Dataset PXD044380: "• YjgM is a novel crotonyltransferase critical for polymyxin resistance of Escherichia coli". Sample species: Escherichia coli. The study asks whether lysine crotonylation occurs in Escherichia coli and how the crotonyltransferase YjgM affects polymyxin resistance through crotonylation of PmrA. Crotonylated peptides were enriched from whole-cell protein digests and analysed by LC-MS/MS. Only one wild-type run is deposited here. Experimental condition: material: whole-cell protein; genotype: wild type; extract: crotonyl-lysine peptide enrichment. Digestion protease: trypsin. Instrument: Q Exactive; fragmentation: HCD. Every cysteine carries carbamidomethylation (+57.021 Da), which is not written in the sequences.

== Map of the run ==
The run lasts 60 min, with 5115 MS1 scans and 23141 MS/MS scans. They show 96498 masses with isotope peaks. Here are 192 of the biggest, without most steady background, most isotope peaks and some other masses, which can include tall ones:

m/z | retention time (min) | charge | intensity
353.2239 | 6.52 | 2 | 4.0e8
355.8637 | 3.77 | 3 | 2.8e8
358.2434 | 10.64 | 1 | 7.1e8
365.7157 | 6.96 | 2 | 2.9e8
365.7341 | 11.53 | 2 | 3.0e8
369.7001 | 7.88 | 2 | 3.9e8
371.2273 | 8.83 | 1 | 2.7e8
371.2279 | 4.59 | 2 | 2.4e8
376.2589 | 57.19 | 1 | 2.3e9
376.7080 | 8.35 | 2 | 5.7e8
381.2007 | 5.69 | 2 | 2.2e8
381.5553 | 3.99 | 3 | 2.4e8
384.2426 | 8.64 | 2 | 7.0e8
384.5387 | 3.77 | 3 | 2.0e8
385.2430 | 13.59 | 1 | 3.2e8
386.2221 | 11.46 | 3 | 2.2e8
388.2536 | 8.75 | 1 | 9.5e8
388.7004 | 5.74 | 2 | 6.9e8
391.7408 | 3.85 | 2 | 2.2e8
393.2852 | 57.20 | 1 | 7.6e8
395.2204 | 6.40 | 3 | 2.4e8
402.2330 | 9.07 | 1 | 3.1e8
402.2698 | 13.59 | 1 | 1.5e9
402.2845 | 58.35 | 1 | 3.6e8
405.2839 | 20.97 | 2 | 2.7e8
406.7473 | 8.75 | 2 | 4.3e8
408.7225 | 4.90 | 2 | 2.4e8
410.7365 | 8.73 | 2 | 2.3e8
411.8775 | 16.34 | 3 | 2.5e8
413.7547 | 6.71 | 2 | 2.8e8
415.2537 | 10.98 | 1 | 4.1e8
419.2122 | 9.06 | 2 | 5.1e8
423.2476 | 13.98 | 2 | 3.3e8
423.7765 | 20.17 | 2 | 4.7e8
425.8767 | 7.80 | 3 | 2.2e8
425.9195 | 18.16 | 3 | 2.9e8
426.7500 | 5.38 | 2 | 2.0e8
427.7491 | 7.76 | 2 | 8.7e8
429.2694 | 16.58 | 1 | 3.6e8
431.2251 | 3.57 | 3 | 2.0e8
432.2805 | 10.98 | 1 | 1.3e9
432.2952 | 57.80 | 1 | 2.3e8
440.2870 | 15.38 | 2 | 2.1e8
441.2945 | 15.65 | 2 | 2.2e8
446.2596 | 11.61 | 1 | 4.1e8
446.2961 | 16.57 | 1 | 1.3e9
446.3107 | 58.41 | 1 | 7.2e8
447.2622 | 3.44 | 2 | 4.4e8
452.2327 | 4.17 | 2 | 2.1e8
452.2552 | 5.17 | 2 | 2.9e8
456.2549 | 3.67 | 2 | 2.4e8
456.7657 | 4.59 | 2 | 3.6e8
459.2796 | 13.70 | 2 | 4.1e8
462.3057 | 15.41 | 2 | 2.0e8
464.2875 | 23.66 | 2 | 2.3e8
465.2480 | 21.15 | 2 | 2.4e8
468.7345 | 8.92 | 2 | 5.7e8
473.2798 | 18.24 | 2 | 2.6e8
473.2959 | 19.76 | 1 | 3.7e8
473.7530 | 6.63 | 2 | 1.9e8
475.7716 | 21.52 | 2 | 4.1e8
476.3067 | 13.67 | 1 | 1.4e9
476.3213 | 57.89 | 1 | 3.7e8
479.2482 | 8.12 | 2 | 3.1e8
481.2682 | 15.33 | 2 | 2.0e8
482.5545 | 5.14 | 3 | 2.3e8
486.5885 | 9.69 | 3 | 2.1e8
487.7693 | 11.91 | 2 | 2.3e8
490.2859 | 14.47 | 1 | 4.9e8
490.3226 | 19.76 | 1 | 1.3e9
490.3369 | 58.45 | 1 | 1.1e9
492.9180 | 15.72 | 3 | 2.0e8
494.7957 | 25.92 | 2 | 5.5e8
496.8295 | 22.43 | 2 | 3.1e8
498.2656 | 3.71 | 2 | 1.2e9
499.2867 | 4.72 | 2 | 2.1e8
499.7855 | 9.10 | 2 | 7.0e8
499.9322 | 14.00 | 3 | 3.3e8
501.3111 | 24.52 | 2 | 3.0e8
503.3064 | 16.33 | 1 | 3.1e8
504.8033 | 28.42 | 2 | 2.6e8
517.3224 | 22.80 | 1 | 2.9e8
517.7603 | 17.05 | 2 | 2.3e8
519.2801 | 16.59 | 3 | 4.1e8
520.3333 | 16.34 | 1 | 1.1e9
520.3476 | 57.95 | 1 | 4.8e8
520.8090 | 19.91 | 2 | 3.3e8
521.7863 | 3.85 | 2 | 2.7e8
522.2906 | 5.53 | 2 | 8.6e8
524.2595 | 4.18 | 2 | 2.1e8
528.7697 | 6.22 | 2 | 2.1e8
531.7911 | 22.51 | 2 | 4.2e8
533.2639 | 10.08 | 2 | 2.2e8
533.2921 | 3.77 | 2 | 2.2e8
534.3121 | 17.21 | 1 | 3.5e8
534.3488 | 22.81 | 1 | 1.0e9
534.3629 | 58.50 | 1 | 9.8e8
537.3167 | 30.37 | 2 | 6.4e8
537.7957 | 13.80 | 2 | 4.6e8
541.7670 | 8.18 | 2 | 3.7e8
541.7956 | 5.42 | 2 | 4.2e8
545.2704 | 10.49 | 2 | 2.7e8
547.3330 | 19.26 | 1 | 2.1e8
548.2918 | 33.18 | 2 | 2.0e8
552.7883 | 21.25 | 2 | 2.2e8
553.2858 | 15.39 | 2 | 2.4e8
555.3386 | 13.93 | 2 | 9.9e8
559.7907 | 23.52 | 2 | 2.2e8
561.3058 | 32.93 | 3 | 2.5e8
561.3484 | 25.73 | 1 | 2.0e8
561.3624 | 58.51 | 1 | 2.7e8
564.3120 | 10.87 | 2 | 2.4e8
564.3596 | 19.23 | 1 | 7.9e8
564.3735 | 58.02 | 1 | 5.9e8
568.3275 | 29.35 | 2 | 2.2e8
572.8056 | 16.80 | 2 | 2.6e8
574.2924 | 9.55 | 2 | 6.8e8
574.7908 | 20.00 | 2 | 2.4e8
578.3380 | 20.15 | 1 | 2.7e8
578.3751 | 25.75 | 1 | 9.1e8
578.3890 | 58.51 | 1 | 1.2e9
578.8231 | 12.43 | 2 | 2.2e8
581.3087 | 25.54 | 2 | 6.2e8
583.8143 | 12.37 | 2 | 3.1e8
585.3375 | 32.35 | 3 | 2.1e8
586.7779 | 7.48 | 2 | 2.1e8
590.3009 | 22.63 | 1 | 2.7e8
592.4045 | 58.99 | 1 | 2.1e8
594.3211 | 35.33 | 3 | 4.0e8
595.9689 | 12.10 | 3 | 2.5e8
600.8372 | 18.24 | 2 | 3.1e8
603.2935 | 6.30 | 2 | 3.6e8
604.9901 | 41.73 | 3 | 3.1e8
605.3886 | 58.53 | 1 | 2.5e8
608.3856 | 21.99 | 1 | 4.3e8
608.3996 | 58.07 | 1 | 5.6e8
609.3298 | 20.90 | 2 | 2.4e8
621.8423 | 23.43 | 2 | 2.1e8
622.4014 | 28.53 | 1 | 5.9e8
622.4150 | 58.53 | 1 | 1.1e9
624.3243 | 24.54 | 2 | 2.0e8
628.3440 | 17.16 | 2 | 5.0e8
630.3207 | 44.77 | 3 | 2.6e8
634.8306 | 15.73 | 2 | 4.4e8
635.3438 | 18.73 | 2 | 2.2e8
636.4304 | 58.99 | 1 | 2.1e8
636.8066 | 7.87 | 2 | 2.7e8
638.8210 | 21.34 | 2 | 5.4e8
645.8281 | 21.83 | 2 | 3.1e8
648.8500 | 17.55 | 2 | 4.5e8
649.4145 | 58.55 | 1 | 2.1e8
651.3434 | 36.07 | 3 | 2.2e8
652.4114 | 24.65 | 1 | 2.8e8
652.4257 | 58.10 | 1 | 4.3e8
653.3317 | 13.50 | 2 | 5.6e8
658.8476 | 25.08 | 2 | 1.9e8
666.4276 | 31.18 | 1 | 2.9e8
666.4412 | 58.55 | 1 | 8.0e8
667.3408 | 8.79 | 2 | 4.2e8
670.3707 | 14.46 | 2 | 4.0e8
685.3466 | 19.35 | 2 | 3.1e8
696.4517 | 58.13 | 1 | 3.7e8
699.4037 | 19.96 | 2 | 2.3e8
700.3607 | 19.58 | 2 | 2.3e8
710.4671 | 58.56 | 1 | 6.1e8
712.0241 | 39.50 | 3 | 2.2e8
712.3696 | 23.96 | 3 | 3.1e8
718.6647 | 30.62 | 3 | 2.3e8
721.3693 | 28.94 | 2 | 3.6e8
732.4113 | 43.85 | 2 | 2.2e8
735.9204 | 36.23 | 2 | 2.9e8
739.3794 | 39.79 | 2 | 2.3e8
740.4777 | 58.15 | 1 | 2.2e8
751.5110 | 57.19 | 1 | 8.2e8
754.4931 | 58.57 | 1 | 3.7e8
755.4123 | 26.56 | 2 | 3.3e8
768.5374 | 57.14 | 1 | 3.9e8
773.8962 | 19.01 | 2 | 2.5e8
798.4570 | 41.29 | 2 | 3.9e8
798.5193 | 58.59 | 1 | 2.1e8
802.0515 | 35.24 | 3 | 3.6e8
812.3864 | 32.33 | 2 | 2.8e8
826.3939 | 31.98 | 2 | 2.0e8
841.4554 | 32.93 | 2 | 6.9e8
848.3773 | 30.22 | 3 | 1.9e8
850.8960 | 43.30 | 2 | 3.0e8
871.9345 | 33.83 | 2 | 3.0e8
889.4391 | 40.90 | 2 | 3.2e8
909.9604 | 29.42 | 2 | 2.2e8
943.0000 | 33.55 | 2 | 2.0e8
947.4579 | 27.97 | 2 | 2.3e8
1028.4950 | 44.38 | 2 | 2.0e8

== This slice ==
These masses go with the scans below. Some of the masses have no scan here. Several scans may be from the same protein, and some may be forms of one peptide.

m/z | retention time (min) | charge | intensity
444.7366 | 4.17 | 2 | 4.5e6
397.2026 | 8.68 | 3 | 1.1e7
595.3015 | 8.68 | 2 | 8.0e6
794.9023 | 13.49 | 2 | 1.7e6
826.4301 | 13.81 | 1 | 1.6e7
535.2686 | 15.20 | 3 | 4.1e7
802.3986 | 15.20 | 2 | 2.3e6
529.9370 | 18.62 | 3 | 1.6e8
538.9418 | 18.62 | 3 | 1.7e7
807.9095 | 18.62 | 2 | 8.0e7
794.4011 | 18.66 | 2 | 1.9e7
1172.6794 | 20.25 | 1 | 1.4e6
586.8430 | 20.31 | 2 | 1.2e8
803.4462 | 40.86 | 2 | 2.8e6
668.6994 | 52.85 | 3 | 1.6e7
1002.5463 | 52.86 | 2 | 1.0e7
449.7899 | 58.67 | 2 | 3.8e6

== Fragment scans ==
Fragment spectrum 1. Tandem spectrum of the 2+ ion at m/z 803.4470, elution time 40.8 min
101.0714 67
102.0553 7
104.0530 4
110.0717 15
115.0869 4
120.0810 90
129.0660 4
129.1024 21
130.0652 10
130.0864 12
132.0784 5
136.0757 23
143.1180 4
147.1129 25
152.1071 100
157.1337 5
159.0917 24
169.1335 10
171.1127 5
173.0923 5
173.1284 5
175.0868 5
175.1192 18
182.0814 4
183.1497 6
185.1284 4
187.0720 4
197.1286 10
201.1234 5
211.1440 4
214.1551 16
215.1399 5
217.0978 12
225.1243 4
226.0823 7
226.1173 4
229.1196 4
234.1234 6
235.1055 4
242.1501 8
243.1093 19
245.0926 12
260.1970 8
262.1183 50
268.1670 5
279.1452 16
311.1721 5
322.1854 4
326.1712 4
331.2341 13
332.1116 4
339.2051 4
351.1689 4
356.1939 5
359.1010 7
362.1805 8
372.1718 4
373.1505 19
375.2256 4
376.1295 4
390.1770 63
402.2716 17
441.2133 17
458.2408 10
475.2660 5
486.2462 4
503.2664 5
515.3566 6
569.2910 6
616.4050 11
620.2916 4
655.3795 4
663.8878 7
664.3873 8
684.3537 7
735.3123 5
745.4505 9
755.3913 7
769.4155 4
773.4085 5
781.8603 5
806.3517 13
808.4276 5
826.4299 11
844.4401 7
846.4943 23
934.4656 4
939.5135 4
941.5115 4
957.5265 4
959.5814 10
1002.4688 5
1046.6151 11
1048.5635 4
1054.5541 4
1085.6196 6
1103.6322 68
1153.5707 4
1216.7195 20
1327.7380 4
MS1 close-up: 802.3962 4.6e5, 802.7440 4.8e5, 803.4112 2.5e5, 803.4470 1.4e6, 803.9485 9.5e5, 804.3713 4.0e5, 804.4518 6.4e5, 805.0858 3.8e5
Candidate: FNQIGSLTETLAAIK
P(correct): 0.99
From: Enolase (eno, P0A6Q1)
Assigned peaks:
  101.07 imm. Q
  102.06 imm. E
  120.08 imm. F
  129.10 y1-H2O
  130.09 y1-NH3
  143.12 int(IG-CO)
  147.11 y1
  157.13 int(LA-CO)
  171.11 int(IG)
  173.13 int(SL-CO)
  185.13 int(LA)
  197.13 int(LT-H2O)
  201.12 int(SL)
  214.16 int(QI-CO)
  215.14 int(LT)
  234.12 a2
  242.15 int(QI)
  243.11 int(NQ)
  245.09 b2-NH3
  260.20 y2
  262.12 b2
  331.23 y3
  356.19 int(NQI)
  362.18 a3
  372.17 b3-H2O
  373.15 b3-NH3
  390.18 b3
  402.27 y4
  475.27 a4
  503.27 b4
  515.36 y5
  616.41 y6
  663.89 y13-H2O(2+)
  664.39 y13-H2O(2+) 13C
  745.45 y7
  846.49 y8
  959.58 y9
  1046.62 y10
  1085.62 y11-H2O
  1103.63 y11
  1216.72 y12
  1327.74 y13-NH3

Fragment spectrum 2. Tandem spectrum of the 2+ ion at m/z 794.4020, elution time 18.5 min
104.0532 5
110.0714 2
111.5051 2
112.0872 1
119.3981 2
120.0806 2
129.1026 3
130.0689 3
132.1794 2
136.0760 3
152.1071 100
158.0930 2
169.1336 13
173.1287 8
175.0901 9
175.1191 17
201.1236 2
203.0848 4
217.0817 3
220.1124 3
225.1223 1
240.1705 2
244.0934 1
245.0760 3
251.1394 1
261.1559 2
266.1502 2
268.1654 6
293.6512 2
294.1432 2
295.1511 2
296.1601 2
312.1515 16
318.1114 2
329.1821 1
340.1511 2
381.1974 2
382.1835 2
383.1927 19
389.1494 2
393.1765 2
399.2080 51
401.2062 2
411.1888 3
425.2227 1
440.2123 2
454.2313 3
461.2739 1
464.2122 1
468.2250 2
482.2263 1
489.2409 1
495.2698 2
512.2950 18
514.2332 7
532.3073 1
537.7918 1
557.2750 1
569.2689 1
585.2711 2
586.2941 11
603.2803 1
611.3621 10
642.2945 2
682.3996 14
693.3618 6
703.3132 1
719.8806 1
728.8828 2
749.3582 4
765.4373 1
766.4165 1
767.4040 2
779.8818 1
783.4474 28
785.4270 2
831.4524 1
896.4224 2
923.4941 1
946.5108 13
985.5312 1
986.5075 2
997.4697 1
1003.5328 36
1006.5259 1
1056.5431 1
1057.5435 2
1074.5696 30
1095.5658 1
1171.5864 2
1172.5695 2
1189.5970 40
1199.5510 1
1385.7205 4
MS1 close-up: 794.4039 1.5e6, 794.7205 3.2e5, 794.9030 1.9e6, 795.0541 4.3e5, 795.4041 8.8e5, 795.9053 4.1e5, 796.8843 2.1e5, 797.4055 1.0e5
Candidate: MAK[+68.0262]DAGYTAVISHR
P(correct): 0.99
From: Enolase (eno, P0A6Q1)
Assigned peaks:
  104.05 imm. M
  110.07 imm. H
  112.09 imm. R-NH3
  136.08 imm. Y
  158.09 y1-NH3
  173.13 int(IS-CO)
  175.09 a2
  175.12 y1
  201.12 int(IS)
  203.08 b2
  240.17 int(AK[+68.0262]-CO)
  244.09 int(DAG)
  268.17 int(AK[+68.0262])
  295.15 y2-NH3
  381.20 b3-H2O
  382.18 b3-NH3
  383.19 int(AK[+68.0262]D)
  393.18 int(AGYT)
  399.21 b3
  440.21 int(K[+68.0262]DAG)
  454.23 int(AK[+68.0262]DA)
  495.27 y4-NH3
  512.30 y4
  514.23 b4
  537.79 y10(2+)
  557.28 a5
  585.27 b5
  586.29 b11-H2O(2+)
  611.36 y5
  642.29 b6
  682.40 y6
  693.36 y12(2+)
  719.88 y13-H2O(2+)
  728.88 y13(2+)
  765.44 y7-H2O
  766.42 y7-NH3
  783.45 y7
  946.51 y8
  985.53 y9-H2O
  986.51 y9-NH3
  1003.53 y9
  1057.54 y10-NH3
  1074.57 y10
  1171.59 b11-H2O
  1172.57 b11-NH3
  1189.60 b11
  1385.72 y12

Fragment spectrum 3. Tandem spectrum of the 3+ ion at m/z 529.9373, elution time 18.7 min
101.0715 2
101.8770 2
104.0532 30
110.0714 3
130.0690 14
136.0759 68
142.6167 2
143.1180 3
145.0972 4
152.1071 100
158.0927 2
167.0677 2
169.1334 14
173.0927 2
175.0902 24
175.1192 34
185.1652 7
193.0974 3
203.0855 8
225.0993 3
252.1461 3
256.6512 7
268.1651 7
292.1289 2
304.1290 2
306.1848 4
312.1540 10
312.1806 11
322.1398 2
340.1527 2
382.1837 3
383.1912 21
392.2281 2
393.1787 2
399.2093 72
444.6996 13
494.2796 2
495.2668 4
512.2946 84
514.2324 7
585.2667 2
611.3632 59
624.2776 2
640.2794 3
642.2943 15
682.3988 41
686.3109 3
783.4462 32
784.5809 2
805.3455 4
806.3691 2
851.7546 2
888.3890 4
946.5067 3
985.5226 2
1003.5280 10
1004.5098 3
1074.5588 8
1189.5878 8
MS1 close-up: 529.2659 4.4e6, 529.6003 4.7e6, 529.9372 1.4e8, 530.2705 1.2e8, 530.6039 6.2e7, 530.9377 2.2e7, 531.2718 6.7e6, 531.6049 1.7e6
Same neutral mass as scan 2, at another charge and at about the same time. Recurring here: scan 2's y1, y4, y5, y6, y7, y8, y9 and y10.
Candidate: MAK[+68.0262]DAGYTAVISHR
P(correct): 0.99
From: Enolase (eno, P0A6Q1)
Assigned peaks:
  104.05 imm. M
  110.07 imm. H
  136.08 imm. Y
  145.10 int(TA-CO)
  158.09 y1-NH3
  173.09 int(TA)
  175.09 a2
  175.12 y1
  203.09 b2
  225.10 int(SH)
  256.65 y4(2+)
  268.17 int(AK[+68.0262])
  292.13 int(AGY)
  304.13 int(GYT-H2O)
  306.18 y5(2+)
  312.15 int(K[+68.0262]D)
  312.18 y2
  322.14 int(GYT)
  382.18 b3-NH3
  383.19 int(AK[+68.0262]D)
  392.23 y7(2+)
  393.18 int(AGYT)
  399.21 b3
  444.70 b8-H2O(2+)
  494.28 y4-H2O
  495.27 y4-NH3
  512.29 y4
  514.23 b4
  585.27 b5
  611.36 y5
  624.28 b6-H2O
  642.29 b6
  682.40 y6
  783.45 y7
  805.35 b7
  888.39 b8-H2O
  946.51 y8
  985.52 y9-H2O
  1003.53 y9
  1074.56 y10
  1189.59 b11

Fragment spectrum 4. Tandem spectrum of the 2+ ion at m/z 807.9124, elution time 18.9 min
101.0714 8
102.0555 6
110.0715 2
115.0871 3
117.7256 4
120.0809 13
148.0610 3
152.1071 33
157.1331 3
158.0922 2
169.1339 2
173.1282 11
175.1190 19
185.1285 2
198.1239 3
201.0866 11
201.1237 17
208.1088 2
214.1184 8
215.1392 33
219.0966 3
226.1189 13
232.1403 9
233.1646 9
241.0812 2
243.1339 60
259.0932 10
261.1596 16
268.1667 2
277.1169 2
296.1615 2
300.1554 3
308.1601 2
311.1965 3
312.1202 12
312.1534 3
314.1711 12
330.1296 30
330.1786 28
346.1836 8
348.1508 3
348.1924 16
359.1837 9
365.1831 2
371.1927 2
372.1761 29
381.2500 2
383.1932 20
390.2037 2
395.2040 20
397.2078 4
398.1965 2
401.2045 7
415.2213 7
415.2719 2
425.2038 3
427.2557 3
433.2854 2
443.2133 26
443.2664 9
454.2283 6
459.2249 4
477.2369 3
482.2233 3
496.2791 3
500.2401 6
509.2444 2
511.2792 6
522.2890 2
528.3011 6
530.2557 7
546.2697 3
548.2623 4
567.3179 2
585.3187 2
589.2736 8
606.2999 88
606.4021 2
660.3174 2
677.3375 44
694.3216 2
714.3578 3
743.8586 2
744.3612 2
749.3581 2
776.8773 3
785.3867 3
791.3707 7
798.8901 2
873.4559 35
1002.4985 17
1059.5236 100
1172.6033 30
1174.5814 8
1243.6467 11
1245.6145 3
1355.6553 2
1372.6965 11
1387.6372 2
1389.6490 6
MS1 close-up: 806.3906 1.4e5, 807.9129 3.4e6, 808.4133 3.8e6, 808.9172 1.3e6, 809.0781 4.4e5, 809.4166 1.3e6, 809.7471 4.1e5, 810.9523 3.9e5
Candidate: IEEALGEK[+68.0262]APYNGR
P(correct): 0.99
From: Enolase (eno, P0A6Q1)
Assigned peaks:
  102.06 imm. E
  157.13 int(AL-CO)
  158.09 y1-NH3
  175.12 y1
  185.13 int(AL)
  201.09 int(EA)
  215.14 a2
  232.14 y2
  241.08 int(EE-H2O)
  243.13 b2
  259.09 int(EE)
  268.17 int(K[+68.0262]A)
  296.16 int(EAL-H2O)
  300.16 int(LGE)
  312.12 int(EEA-H2O)
  314.17 int(EAL)
  330.13 int(EEA)
  346.18 y3
  365.18 int(GEK[+68.0262]-H2O)
  371.19 int(EALG)
  372.18 b3
  383.19 int(GEK[+68.0262])
  397.21 int(EK[+68.0262]A)
  415.22 a4
  425.20 b4-H2O
  443.21 b4
  454.23 int(GEK[+68.0262]A)
  496.28 int(LGEK[+68.0262])
  509.24 y4
  589.27 y5-NH3
  606.30 y5
  660.32 y6-NH3
  677.34 y6
  873.46 y7
  1002.50 y8
  1059.52 y9
  1172.60 y10
  1243.65 y11
  1355.66 y12-NH3
  1372.70 y12

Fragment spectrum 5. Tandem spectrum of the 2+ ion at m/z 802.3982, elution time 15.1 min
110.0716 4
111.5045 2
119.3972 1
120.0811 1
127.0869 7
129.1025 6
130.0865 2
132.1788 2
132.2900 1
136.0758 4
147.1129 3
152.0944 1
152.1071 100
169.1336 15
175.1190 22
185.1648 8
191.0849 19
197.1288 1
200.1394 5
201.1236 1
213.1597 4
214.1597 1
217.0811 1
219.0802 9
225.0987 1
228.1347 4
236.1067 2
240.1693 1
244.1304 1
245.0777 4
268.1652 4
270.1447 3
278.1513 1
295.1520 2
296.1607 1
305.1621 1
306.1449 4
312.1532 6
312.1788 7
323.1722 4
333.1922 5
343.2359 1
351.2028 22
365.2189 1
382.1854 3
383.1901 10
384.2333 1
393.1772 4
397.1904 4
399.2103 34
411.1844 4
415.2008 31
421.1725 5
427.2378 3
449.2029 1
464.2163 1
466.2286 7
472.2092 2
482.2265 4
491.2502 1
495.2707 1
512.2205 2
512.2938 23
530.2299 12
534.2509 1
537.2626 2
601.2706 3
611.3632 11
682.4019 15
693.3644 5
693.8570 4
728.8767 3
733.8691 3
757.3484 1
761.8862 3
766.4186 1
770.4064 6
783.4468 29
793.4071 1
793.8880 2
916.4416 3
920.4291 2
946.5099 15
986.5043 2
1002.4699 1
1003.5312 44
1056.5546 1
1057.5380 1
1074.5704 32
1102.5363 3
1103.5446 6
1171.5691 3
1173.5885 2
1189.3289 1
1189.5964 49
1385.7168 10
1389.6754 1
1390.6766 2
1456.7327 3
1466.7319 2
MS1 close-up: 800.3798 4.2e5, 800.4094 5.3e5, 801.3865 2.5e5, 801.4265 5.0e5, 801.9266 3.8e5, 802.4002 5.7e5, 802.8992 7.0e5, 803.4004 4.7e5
Against scan 3, this peptide measures about 15.99 Da heavier. Recurring here: scan 3's y2, y4, y5, y6, y7, y8, y9 and y10. Shifted by that mass: scan 3's b2 to 219.08, b3 to 415.20, b4 to 530.23, b5 to 601.27.
Candidate: M[+15.9949]AK[+68.0262]DAGYTAVISHR
P(correct): 0.99
From: Enolase (eno, P0A6Q1)
Assigned peaks:
  110.07 imm. H
  136.08 imm. Y
  175.12 y1
  185.16 int(VI-CO)
  191.08 a2
  201.12 int(IS)
  213.16 int(VI)
  219.08 b2
  225.10 int(SH)
  240.17 int(AK[+68.0262]-CO)
  268.17 int(AK[+68.0262])
  295.15 y2-NH3
  312.15 int(K[+68.0262]D)
  312.18 y2
  351.20 b3-CH4SO
  382.19 y3-NH3
  383.19 int(AK[+68.0262]D)
  393.18 int(AGYT)
  397.19 b3-H2O
  399.21 y3
  415.20 b3
  466.23 b4-CH4SO
  495.27 y4-NH3
  512.22 b4-H2O
  512.29 y4
  530.23 b4
  601.27 b5
  611.36 y5
  682.40 y6
  693.36 y12(2+)
  728.88 y13(2+)
  757.35 b7-CH4SO
  766.42 y7-NH3
  783.45 y7
  793.89 p-NH3(2+)
  946.51 y8
  986.50 y9-NH3
  1003.53 y9
  1056.55 y10-H2O
  1057.54 y10-NH3
  1074.57 y10
  1189.60 y11
  1385.72 y12

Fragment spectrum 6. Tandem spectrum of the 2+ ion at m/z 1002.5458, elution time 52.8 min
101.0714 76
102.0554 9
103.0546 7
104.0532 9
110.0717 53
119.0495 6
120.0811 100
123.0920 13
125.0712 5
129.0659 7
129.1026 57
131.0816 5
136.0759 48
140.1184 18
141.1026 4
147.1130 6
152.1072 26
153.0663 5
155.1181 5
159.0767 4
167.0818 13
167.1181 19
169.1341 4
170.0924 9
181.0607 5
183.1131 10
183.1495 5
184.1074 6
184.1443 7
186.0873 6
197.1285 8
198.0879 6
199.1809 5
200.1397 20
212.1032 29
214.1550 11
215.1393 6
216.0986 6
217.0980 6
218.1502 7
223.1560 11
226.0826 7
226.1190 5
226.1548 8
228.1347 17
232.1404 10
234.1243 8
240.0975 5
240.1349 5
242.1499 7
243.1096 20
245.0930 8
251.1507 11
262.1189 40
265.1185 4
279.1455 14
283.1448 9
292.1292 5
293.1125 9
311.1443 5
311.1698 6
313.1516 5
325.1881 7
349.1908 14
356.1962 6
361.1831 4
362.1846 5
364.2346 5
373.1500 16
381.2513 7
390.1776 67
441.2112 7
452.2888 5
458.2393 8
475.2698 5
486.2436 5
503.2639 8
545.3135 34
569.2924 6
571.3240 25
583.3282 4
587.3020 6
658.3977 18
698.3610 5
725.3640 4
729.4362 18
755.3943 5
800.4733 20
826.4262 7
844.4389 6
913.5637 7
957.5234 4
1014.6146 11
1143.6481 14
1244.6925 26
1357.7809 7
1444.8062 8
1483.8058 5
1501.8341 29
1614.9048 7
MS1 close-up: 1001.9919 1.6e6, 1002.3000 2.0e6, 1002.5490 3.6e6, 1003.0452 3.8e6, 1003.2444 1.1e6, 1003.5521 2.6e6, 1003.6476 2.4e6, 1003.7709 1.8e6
Against scan 1, the neutral mass is about 398.20 Da heavier. Shared peaks include scan 1's b2, b3, b4 and y1. Moved by the same mass: scan 1's y2 to 658.40 (y5 here), y3 to 729.44 (y6 here), y4 to 800.47 (y7 here), y5 to 913.56 (y8 here), y6 to 1014.61 (y9 here).
Candidate: FNQIGSLTETLAAIK[+68.0262]MAK
P(correct): 0.99
From: Enolase (eno, P0A6Q1)
Assigned peaks:
  101.07 imm. Q
  102.06 imm. E
  104.05 imm. M
  120.08 imm. F
  129.10 y1-H2O
  147.11 y1
  200.14 y2-H2O
  218.15 y2
  234.12 a2
  245.09 b2-NH3
  262.12 b2
  349.19 y3
  356.20 int(NQI)
  362.18 a3
  373.15 b3-NH3
  381.25 int(AIK[+68.0262])
  390.18 b3
  452.29 int(AAIK[+68.0262])
  475.27 a4
  503.26 b4
  545.31 y4
  658.40 y5
  729.44 y6
  800.47 y7
  913.56 y8
  1014.61 y9
  1143.65 y10
  1244.69 y11
  1357.78 y12
  1444.81 y13
  1483.81 y14-H2O
  1501.83 y14
  1614.90 y15

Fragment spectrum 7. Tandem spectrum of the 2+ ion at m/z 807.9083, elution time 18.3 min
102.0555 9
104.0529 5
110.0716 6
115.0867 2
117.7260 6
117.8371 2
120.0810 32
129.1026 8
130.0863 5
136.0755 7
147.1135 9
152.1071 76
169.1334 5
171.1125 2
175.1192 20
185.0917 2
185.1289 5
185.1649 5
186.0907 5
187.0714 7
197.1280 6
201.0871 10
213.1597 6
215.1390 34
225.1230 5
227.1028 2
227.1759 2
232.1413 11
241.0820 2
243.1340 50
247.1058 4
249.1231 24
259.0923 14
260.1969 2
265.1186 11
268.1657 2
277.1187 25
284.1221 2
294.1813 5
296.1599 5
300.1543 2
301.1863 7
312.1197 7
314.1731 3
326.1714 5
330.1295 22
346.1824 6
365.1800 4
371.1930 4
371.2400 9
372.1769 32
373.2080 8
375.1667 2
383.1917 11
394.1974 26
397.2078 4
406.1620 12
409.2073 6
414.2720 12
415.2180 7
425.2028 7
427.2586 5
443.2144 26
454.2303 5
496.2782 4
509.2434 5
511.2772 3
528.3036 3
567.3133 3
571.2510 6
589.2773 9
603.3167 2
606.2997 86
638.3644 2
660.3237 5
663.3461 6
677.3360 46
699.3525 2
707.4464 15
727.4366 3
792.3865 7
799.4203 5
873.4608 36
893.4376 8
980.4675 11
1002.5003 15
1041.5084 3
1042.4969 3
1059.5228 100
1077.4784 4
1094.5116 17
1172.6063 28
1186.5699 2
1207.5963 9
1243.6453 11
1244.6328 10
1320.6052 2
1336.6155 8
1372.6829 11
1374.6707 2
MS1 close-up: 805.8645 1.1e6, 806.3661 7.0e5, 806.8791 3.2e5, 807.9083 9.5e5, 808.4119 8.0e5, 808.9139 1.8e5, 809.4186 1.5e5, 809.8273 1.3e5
Same precursor as scan 4. The peaks in common include that scan's y5, y6, y7, y8, y9, y10, y11 and y12.
Candidate: IEEALGEK[+68.0262]APYNGR
P(correct): 0.99
From: Enolase (eno, P0A6Q1)
Assigned peaks:
  102.06 imm. E
  136.08 imm. Y
  171.11 int(LG)
  175.12 y1
  185.13 int(AL)
  187.07 int(GE)
  201.09 int(EA)
  215.14 a2
  225.12 b2-H2O
  232.14 y2
  241.08 int(EE-H2O)
  243.13 b2
  259.09 int(EE)
  268.17 int(K[+68.0262]A)
  296.16 int(EAL-H2O)
  300.15 int(LGE)
  312.12 int(EEA-H2O)
  314.17 int(EAL)
  326.17 int(EK[+68.0262])
  330.13 int(EEA)
  346.18 y3
  365.18 int(GEK[+68.0262]-H2O)
  371.19 int(EALG)
  372.18 b3
  375.17 int(PYN)
  383.19 int(GEK[+68.0262])
  397.21 int(EK[+68.0262]A)
  415.22 a4
  425.20 b4-H2O
  443.21 b4
  454.23 int(GEK[+68.0262]A)
  496.28 int(LGEK[+68.0262])
  509.24 y4
  589.28 y5-NH3
  606.30 y5
  677.34 y6
  873.46 y7
  1002.50 y8
  1041.51 y9-H2O
  1042.50 y9-NH3
  1059.52 y9
  1172.61 y10
  1243.65 y11
  1372.68 y12

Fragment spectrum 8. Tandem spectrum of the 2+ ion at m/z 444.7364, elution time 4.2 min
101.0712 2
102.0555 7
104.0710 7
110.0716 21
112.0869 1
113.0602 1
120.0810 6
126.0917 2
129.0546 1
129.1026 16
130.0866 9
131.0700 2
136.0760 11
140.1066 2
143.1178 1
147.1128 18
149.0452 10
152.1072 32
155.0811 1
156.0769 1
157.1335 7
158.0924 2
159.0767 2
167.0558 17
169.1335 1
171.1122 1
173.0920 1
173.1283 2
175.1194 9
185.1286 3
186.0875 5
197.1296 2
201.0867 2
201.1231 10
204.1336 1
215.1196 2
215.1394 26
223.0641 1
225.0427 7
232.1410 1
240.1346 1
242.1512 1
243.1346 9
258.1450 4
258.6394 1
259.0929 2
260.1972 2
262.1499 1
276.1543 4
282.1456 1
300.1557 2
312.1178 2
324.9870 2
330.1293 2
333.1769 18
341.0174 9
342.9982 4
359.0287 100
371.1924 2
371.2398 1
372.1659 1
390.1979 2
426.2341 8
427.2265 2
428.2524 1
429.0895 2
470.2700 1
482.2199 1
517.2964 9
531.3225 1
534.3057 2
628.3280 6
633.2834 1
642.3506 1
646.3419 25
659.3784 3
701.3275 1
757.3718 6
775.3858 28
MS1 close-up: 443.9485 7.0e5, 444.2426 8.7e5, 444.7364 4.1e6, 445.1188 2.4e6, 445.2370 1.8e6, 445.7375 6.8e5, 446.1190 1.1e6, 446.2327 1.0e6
Compared with scan 7, the neutral mass is about 726.34 Da lighter. Recurring here: scan 7's b2. Moved by the same mass: scan 7's y7 to 147.11 (y1 here), y8 to 276.15 (y2 here), y9 to 333.18 (y3 here), y11 to 517.30 (y5 here), y12 to 646.34 (y6 here).
Candidate: IEEALGEK
P(correct): 0.95
From: Enolase (eno, P0A6Q1)
Assigned peaks:
  102.06 imm. E
  129.10 y1-H2O
  130.09 y1-NH3
  147.11 y1
  215.12 y4-NH3(2+)
  215.14 a2
  242.15 int(ALG)
  243.13 b2
  258.15 y2-H2O
  276.15 y2
  282.15 int(LGE-H2O)
  300.16 int(LGE)
  312.12 int(EEA-H2O)
  330.13 int(EEA)
  333.18 y3
  371.19 int(EALG)
  428.25 y4-H2O
  517.30 y5
  628.33 y6-H2O
  646.34 y6
  757.37 y7-H2O
  775.39 y7

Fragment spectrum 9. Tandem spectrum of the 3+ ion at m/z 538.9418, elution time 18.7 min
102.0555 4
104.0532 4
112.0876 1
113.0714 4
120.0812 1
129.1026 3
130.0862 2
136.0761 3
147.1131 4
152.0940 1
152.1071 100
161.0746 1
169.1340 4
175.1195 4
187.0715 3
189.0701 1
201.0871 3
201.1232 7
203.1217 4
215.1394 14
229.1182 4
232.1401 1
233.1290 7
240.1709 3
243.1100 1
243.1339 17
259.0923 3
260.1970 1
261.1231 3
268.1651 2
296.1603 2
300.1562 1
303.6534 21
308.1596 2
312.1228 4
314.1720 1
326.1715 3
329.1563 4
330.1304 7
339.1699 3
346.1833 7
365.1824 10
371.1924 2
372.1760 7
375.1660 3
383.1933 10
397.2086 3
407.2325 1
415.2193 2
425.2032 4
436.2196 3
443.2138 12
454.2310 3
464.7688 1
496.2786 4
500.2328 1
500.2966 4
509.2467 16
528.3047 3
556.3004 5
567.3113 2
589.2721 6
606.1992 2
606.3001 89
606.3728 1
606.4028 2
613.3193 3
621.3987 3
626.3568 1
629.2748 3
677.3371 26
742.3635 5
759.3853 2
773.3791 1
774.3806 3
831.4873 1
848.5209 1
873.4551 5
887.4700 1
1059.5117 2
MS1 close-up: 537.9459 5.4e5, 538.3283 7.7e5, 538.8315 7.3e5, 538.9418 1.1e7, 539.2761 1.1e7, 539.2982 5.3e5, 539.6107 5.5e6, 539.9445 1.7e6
The same neutral mass as scan 7, in a different charge state and at about the same time. Shared peaks include scan 7's b4, y1, y2, y3, y4, y5, y6 and y7.
Candidate: IEEALGEK[+68.0262]APYNGR
P(correct): 0.99
From: Enolase (eno, P0A6Q1)
Assigned peaks:
  102.06 imm. E
  112.09 imm. R-NH3
  136.08 imm. Y
  175.12 y1
  187.07 int(GE)
  201.09 int(EA)
  215.14 a2
  232.14 y2
  233.13 int(PY-CO)
  240.17 int(K[+68.0262]A-CO)
  243.13 b2
  259.09 int(EE)
  261.12 int(PY)
  268.17 int(K[+68.0262]A)
  296.16 int(EAL-H2O)
  300.16 int(LGE)
  303.65 y5(2+)
  308.16 int(EK[+68.0262]-H2O)
  314.17 int(EAL)
  326.17 int(EK[+68.0262])
  329.16 y3-NH3
  330.13 int(EEA)
  339.17 y6(2+)
  346.18 y3
  365.18 int(GEK[+68.0262]-H2O)
  371.19 int(EALG)
  372.18 b3
  375.17 int(PYN)
  383.19 int(GEK[+68.0262])
  397.21 int(EK[+68.0262]A)
  415.22 a4
  425.20 b4-H2O
  443.21 b4
  454.23 int(GEK[+68.0262]A)
  496.28 int(LGEK[+68.0262])
  509.25 y4
  528.30 a5
  556.30 b5
  589.27 y5-NH3
  606.30 y5
  613.32 b6
  677.34 y6
  742.36 b7
  873.46 y7

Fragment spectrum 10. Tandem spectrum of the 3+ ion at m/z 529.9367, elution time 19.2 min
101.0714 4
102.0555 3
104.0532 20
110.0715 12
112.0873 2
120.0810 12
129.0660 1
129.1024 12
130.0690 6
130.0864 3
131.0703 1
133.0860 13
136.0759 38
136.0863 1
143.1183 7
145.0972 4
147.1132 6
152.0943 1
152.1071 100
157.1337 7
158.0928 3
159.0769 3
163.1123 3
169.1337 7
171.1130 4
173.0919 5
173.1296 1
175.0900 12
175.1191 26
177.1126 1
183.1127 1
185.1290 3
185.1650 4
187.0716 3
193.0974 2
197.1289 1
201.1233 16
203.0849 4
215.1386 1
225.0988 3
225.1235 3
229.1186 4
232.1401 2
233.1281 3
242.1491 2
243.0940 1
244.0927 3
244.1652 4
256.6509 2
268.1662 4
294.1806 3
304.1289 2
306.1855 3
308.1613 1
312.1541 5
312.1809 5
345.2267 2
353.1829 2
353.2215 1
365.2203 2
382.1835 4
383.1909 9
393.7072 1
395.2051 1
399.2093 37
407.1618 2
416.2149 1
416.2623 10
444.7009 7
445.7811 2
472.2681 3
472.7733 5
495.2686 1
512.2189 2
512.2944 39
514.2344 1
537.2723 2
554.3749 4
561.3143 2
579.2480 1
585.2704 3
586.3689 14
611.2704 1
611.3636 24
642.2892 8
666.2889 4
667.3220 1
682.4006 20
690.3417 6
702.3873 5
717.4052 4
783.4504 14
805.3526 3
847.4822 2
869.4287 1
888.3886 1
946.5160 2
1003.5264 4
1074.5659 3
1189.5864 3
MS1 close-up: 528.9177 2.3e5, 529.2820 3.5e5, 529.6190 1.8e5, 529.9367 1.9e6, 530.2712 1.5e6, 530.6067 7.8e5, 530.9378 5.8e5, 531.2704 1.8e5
Same neutral mass as scan 2, in a different charge state. The peaks in common include that scan's y1, y4, y5, y6, y7, y8, y9 and y10.
Candidate: MAK[+68.0262]DAGYTAVISHR
P(correct): 0.99
From: Enolase (eno, P0A6Q1)
Assigned peaks:
  101.07 int(AG-CO)
  104.05 imm. M
  110.07 imm. H
  112.09 imm. R-NH3
  129.07 int(AG)
  136.08 imm. Y
  143.12 int(AV-CO)
  145.10 int(TA-CO)
  158.09 y1-NH3
  159.08 int(DA-CO)
  171.11 int(AV)
  173.09 int(TA)
  173.13 int(IS-CO)
  175.09 a2
  175.12 y1
  183.11 int(IS-H2O)
  187.07 int(DA)
  201.12 int(IS)
  203.08 b2
  225.10 int(SH)
  244.09 int(DAG)
  256.65 y4(2+)
  268.17 int(AK[+68.0262])
  306.19 y5(2+)
  312.15 int(K[+68.0262]D)
  312.18 y2
  382.18 b3-NH3
  383.19 int(AK[+68.0262]D)
  399.21 b3
  444.70 b8-H2O(2+)
  495.27 y4-NH3
  512.29 y4
  514.23 b4
  585.27 b5
  611.36 y5
  642.29 b6
  682.40 y6
  783.45 y7
  805.35 b7
  888.39 b8-H2O
  946.52 y8
  1003.53 y9
  1074.57 y10
  1189.59 b11

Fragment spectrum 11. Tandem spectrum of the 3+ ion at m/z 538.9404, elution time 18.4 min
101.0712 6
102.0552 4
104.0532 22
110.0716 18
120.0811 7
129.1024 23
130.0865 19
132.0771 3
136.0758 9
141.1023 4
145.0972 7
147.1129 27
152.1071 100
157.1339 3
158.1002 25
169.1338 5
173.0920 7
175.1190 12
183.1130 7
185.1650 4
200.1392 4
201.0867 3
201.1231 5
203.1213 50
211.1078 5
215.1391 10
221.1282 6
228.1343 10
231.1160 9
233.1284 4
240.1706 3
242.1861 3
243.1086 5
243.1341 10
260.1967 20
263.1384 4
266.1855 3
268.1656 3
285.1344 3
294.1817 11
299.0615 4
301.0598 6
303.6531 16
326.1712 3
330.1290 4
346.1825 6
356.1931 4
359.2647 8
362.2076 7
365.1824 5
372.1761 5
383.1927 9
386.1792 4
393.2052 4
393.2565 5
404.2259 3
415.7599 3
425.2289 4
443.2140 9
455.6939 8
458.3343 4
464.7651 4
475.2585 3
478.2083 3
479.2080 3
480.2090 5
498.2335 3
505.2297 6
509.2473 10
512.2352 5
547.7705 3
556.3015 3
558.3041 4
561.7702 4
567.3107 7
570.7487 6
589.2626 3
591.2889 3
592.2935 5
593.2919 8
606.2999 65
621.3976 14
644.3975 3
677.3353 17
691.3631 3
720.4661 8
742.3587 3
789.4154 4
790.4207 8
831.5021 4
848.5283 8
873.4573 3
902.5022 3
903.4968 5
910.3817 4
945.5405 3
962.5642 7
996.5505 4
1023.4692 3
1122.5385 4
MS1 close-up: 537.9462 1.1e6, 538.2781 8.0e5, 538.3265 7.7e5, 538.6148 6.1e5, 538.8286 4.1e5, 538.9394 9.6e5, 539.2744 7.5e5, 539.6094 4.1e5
The same neutral mass as scan 7, in a different charge state and at about the same time. The peaks in common include that scan's b3, b4, y1, y3, y4, y5, y6 and y7.
Candidate: IEEALGEK[+68.0262]APYNGR
P(correct): 0.99
From: Enolase (eno, P0A6Q1)
Assigned peaks:
  102.06 imm. E
  136.08 imm. Y
  175.12 y1
  215.14 a2
  243.13 b2
  303.65 y5(2+)
  330.13 int(EEA)
  346.18 y3
  365.18 int(GEK[+68.0262]-H2O)
  372.18 b3
  383.19 int(GEK[+68.0262])
  443.21 b4
  509.25 y4
  556.30 b5
  606.30 y5
  677.34 y6
  742.36 b7
  873.46 y7

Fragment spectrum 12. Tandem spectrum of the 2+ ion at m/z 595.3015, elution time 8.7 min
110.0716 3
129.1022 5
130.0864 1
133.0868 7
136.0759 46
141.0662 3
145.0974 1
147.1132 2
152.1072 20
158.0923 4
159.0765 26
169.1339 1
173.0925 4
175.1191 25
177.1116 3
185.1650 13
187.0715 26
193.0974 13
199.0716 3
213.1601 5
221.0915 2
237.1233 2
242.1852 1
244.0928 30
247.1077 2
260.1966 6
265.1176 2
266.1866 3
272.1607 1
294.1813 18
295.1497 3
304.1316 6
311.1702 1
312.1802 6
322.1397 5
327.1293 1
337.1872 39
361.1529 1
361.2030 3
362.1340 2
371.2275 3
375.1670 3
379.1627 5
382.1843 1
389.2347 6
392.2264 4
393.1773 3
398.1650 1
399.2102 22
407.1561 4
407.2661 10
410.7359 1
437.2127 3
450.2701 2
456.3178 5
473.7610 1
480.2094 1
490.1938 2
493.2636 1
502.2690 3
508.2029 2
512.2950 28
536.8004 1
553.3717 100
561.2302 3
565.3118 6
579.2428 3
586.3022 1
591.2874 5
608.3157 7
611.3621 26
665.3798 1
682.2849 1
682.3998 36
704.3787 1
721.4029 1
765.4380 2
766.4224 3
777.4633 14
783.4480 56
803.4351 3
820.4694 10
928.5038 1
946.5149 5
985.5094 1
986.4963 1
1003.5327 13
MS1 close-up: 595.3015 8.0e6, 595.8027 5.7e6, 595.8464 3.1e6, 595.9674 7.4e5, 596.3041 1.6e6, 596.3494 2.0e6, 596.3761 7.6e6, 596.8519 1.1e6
Relative to scan 10, the neutral mass is about 398.20 Da lighter. The peaks in common include that scan's y1, y2, y4, y5, y6, y7, y8 and y9. Shifted by that mass: scan 10's b5 to 187.07 (b2 here), b6 to 244.09 (b3 here), b7 to 407.16 (b4 here).
Candidate: DAGYTAVISHR
P(correct): 0.99
From: Enolase (eno, P0A6Q1)
Assigned peaks:
  110.07 imm. H
  136.08 imm. Y
  145.10 int(TA-CO)
  158.09 y1-NH3
  159.08 a2
  173.09 int(TA)
  175.12 y1
  185.17 int(VI-CO)
  187.07 b2
  193.10 int(GY-CO)
  213.16 int(VI)
  221.09 int(GY)
  237.12 int(YT-CO)
  244.09 b3
  247.11 int(YT-H2O)
  265.12 int(YT)
  272.16 int(TAV)
  295.15 y2-NH3
  304.13 int(GYT-H2O)
  312.18 y2
  322.14 int(GYT)
  371.23 int(AVIS)
  379.16 a4
  382.18 y3-NH3
  392.23 y7(2+)
  393.18 int(AGYT)
  399.21 y3
  407.16 b4
  473.76 y8(2+)
  480.21 a5
  490.19 b5-H2O
  493.26 y9-H2O(2+)
  502.27 y9(2+)
  508.20 b5
  512.30 y4
  561.23 b6-H2O
  579.24 b6
  586.30 p-H2O(2+)
  611.36 y5
  665.38 y6-NH3
  682.40 y6
  765.44 y7-H2O
  766.42 y7-NH3
  783.45 y7
  928.50 y8-H2O
  946.51 y8
  1003.53 y9

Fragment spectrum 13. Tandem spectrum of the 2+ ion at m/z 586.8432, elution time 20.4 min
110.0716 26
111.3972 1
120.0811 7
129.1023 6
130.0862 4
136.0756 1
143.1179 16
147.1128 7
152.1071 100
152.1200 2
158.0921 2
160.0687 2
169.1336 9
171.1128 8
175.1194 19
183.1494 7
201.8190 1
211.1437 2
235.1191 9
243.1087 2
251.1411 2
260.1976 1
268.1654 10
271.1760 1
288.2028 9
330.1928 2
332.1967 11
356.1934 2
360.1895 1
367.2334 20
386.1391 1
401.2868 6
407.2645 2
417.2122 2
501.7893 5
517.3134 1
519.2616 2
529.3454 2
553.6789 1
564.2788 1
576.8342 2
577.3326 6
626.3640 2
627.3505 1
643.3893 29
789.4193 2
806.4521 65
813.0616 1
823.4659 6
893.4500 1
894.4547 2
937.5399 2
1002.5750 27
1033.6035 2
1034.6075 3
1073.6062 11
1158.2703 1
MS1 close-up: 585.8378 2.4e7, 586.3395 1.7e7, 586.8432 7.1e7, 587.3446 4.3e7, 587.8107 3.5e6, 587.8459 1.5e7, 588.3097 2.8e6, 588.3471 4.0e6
Candidate: VAK[+68.0262]YNQLIR
P(correct): 0.99
From: Enolase (eno, P0A6Q1)
Assigned peaks:
  136.08 imm. Y
  143.12 a2
  158.09 y1-NH3
  171.11 b2
  175.12 y1
  243.11 int(NQ)
  268.17 int(AK[+68.0262])
  271.18 y2-NH3
  288.20 y2
  332.20 int(K[+68.0262]Y-CO)
  356.19 int(NQL)
  360.19 int(K[+68.0262]Y)
  367.23 b3
  401.29 y3
  501.79 y7(2+)
  529.35 y4
  626.36 y5-NH3
  643.39 y5
  789.42 y6-NH3
  806.45 y6
  1002.58 y7
  1073.61 y8

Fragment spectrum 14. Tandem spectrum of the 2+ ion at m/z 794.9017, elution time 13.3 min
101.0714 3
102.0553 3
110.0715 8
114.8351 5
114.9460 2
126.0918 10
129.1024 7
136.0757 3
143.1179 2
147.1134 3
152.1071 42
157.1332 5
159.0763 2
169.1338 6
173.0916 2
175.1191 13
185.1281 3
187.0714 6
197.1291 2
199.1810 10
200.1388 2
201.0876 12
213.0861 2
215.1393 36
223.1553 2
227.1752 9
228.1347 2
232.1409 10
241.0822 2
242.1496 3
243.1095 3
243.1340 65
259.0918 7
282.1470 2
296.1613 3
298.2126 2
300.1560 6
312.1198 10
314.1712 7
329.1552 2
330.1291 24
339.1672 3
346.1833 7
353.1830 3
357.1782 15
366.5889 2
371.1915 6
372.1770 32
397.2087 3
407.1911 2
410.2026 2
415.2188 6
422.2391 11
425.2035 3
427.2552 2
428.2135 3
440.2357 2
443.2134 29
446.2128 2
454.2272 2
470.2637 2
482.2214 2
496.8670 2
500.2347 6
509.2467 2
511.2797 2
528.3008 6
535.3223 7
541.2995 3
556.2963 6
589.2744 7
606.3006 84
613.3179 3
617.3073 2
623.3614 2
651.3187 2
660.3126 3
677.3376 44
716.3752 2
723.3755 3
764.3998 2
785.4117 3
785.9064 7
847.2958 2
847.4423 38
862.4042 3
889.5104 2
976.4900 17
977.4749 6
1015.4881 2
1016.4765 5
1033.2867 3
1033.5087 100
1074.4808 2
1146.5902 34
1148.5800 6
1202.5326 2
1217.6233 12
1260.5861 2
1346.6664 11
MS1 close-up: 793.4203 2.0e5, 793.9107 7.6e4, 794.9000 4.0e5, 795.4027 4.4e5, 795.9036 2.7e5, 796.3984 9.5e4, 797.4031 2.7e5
Compared with scan 11, this peptide measures about 26.01 Da lighter. Shared peaks include scan 11's b3, b4, b5, y1, y3, y4, y5 and y6. Moved by the same mass: scan 11's y7 to 847.44.
Candidate: IEEALGEK[+42.0106]APYNGR
P(correct): 0.90
From: Enolase (eno, P0A6Q1)
Assigned peaks:
  102.06 imm. E
  126.09 imm. K(ac)-NH3
  136.08 imm. Y
  143.12 imm. K(ac)
  157.13 int(AL-CO)
  159.08 int(GE-CO)
  173.09 int(EA-CO)
  175.12 y1
  185.13 int(AL)
  187.07 int(GE)
  201.09 int(EA)
  215.14 a2
  232.14 y2
  241.08 int(EE-H2O)
  242.15 int(K[+42.0106]A)
  243.13 b2
  259.09 int(EE)
  282.15 int(EK[+42.0106]-H2O)
  296.16 int(EAL-H2O)
  300.16 int(EK[+42.0106])
  312.12 int(EEA-H2O)
  314.17 int(EAL)
  329.16 y3-NH3
  330.13 int(EEA)
  339.17 int(GEK[+42.0106]-H2O)
  346.18 y3
  353.18 int(EK[+42.0106]A-H2O)
  357.18 int(GEK[+42.0106])
  371.19 int(EK[+42.0106]A)
  372.18 b3
  415.22 a4
  425.20 b4-H2O
  428.21 int(GEK[+42.0106]A)
  443.21 b4
  470.26 int(LGEK[+42.0106])
  509.25 y4
  528.30 a5
  556.30 b5
  589.27 y5-NH3
  606.30 y5
  613.32 b6
  660.31 y6-NH3
  677.34 y6
  847.44 y7
  976.49 y8
  1015.49 y9-H2O
  1016.48 y9-NH3
  1033.51 y9
  1146.59 y10
  1217.62 y11
  1346.67 y12

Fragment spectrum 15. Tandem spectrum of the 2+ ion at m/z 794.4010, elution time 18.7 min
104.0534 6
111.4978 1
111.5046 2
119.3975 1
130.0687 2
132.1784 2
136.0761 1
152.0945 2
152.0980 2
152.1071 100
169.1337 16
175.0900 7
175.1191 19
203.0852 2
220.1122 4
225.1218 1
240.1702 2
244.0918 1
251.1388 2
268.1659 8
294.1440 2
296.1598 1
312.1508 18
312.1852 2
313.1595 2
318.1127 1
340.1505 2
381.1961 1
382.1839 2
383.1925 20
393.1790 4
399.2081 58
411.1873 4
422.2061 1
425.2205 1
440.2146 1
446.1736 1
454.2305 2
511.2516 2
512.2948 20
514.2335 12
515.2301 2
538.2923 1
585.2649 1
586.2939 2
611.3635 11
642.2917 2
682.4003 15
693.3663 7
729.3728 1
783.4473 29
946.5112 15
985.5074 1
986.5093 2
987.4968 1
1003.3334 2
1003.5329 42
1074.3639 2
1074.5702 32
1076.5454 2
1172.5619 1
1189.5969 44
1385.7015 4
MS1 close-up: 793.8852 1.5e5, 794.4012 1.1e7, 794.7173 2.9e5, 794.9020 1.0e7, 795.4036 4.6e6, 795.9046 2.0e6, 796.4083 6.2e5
The same neutral mass as scan 10, in a different charge state and at about the same time. Shared peaks include that scan's y1, y4, y5, y6, y7, y8, y9 and y10.
Candidate: MAK[+68.0262]DAGYTAVISHR
P(correct): 0.99
From: Enolase (eno, P0A6Q1)
Assigned peaks:
  104.05 imm. M
  136.08 imm. Y
  175.09 a2
  175.12 y1
  203.09 b2
  240.17 int(AK[+68.0262]-CO)
  244.09 int(DAG)
  268.17 int(AK[+68.0262])
  381.20 b3-H2O
  382.18 b3-NH3
  383.19 int(AK[+68.0262]D)
  393.18 int(AGYT)
  399.21 b3
  440.21 int(K[+68.0262]DAG)
  454.23 int(AK[+68.0262]DA)
  512.29 y4
  514.23 b4
  585.26 b5
  586.29 b11-H2O(2+)
  611.36 y5
  642.29 b6
  682.40 y6
  693.37 y12(2+)
  783.45 y7
  946.51 y8
  986.51 y9-NH3
  1003.53 y9
  1074.57 y10
  1172.56 b11-NH3
  1189.60 b11

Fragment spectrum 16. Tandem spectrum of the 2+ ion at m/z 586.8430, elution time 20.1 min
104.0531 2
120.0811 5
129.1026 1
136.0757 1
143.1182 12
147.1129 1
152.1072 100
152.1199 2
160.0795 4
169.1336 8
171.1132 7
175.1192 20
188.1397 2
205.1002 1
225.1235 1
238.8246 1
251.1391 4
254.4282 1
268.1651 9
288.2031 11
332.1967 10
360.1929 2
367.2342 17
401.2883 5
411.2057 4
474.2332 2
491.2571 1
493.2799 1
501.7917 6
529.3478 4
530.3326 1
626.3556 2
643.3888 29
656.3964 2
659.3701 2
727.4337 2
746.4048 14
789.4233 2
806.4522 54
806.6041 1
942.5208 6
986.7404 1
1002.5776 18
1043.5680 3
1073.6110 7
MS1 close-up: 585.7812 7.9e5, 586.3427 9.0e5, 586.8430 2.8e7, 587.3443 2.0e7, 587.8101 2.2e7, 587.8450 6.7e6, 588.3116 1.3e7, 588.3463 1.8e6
The same precursor as scan 13 and at about the same time. Shared peaks include that scan's y2, y3, y4, y5, y6, y7, y7(2+) and y8.
Candidate: VAK[+68.0262]YNQLIR
P(correct): 0.99
From: Enolase (eno, P0A6Q1)
Assigned peaks:
  136.08 imm. Y
  143.12 a2
  171.11 b2
  175.12 y1
  268.17 int(AK[+68.0262])
  288.20 y2
  332.20 int(K[+68.0262]Y-CO)
  360.19 int(K[+68.0262]Y)
  367.23 b3
  401.29 y3
  474.23 int(K[+68.0262]YN)
  493.28 y7-NH3(2+)
  501.79 y7(2+)
  529.35 y4
  643.39 y5
  789.42 y6-NH3
  806.45 y6
  1002.58 y7
  1073.61 y8

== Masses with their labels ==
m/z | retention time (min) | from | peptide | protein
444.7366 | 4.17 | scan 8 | IEEALGEK | eno
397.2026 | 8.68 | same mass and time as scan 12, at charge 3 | DAGYTAVISHR | eno
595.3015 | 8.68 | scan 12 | DAGYTAVISHR | eno
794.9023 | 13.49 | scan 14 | IEEALGEK[+42.0106]APYNGR | eno
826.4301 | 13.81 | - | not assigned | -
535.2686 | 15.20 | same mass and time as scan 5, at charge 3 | M[+15.9949]AK[+68.0262]DAGYTAVISHR | eno
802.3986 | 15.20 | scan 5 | M[+15.9949]AK[+68.0262]DAGYTAVISHR | eno
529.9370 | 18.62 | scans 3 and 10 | MAK[+68.0262]DAGYTAVISHR | eno
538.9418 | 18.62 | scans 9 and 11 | IEEALGEK[+68.0262]APYNGR | eno
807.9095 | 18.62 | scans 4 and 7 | IEEALGEK[+68.0262]APYNGR | eno
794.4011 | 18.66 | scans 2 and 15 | MAK[+68.0262]DAGYTAVISHR | eno
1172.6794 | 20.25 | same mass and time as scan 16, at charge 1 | VAK[+68.0262]YNQLIR | eno
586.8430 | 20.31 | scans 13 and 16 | VAK[+68.0262]YNQLIR | eno
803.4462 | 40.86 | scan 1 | FNQIGSLTETLAAIK | eno
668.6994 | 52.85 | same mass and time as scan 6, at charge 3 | FNQIGSLTETLAAIK[+68.0262]MAK | eno
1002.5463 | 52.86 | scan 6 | FNQIGSLTETLAAIK[+68.0262]MAK | eno
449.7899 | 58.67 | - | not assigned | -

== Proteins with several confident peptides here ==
- Scans 1, 2, 3, 4, 5, 6, 7, 8, 9, 10, 11, 12, 13, 14, 15 and 16: 7 peptides of Enolase (eno, P0A6Q1). These scans cover residues 343-371 and 403-425 of its 432 residues.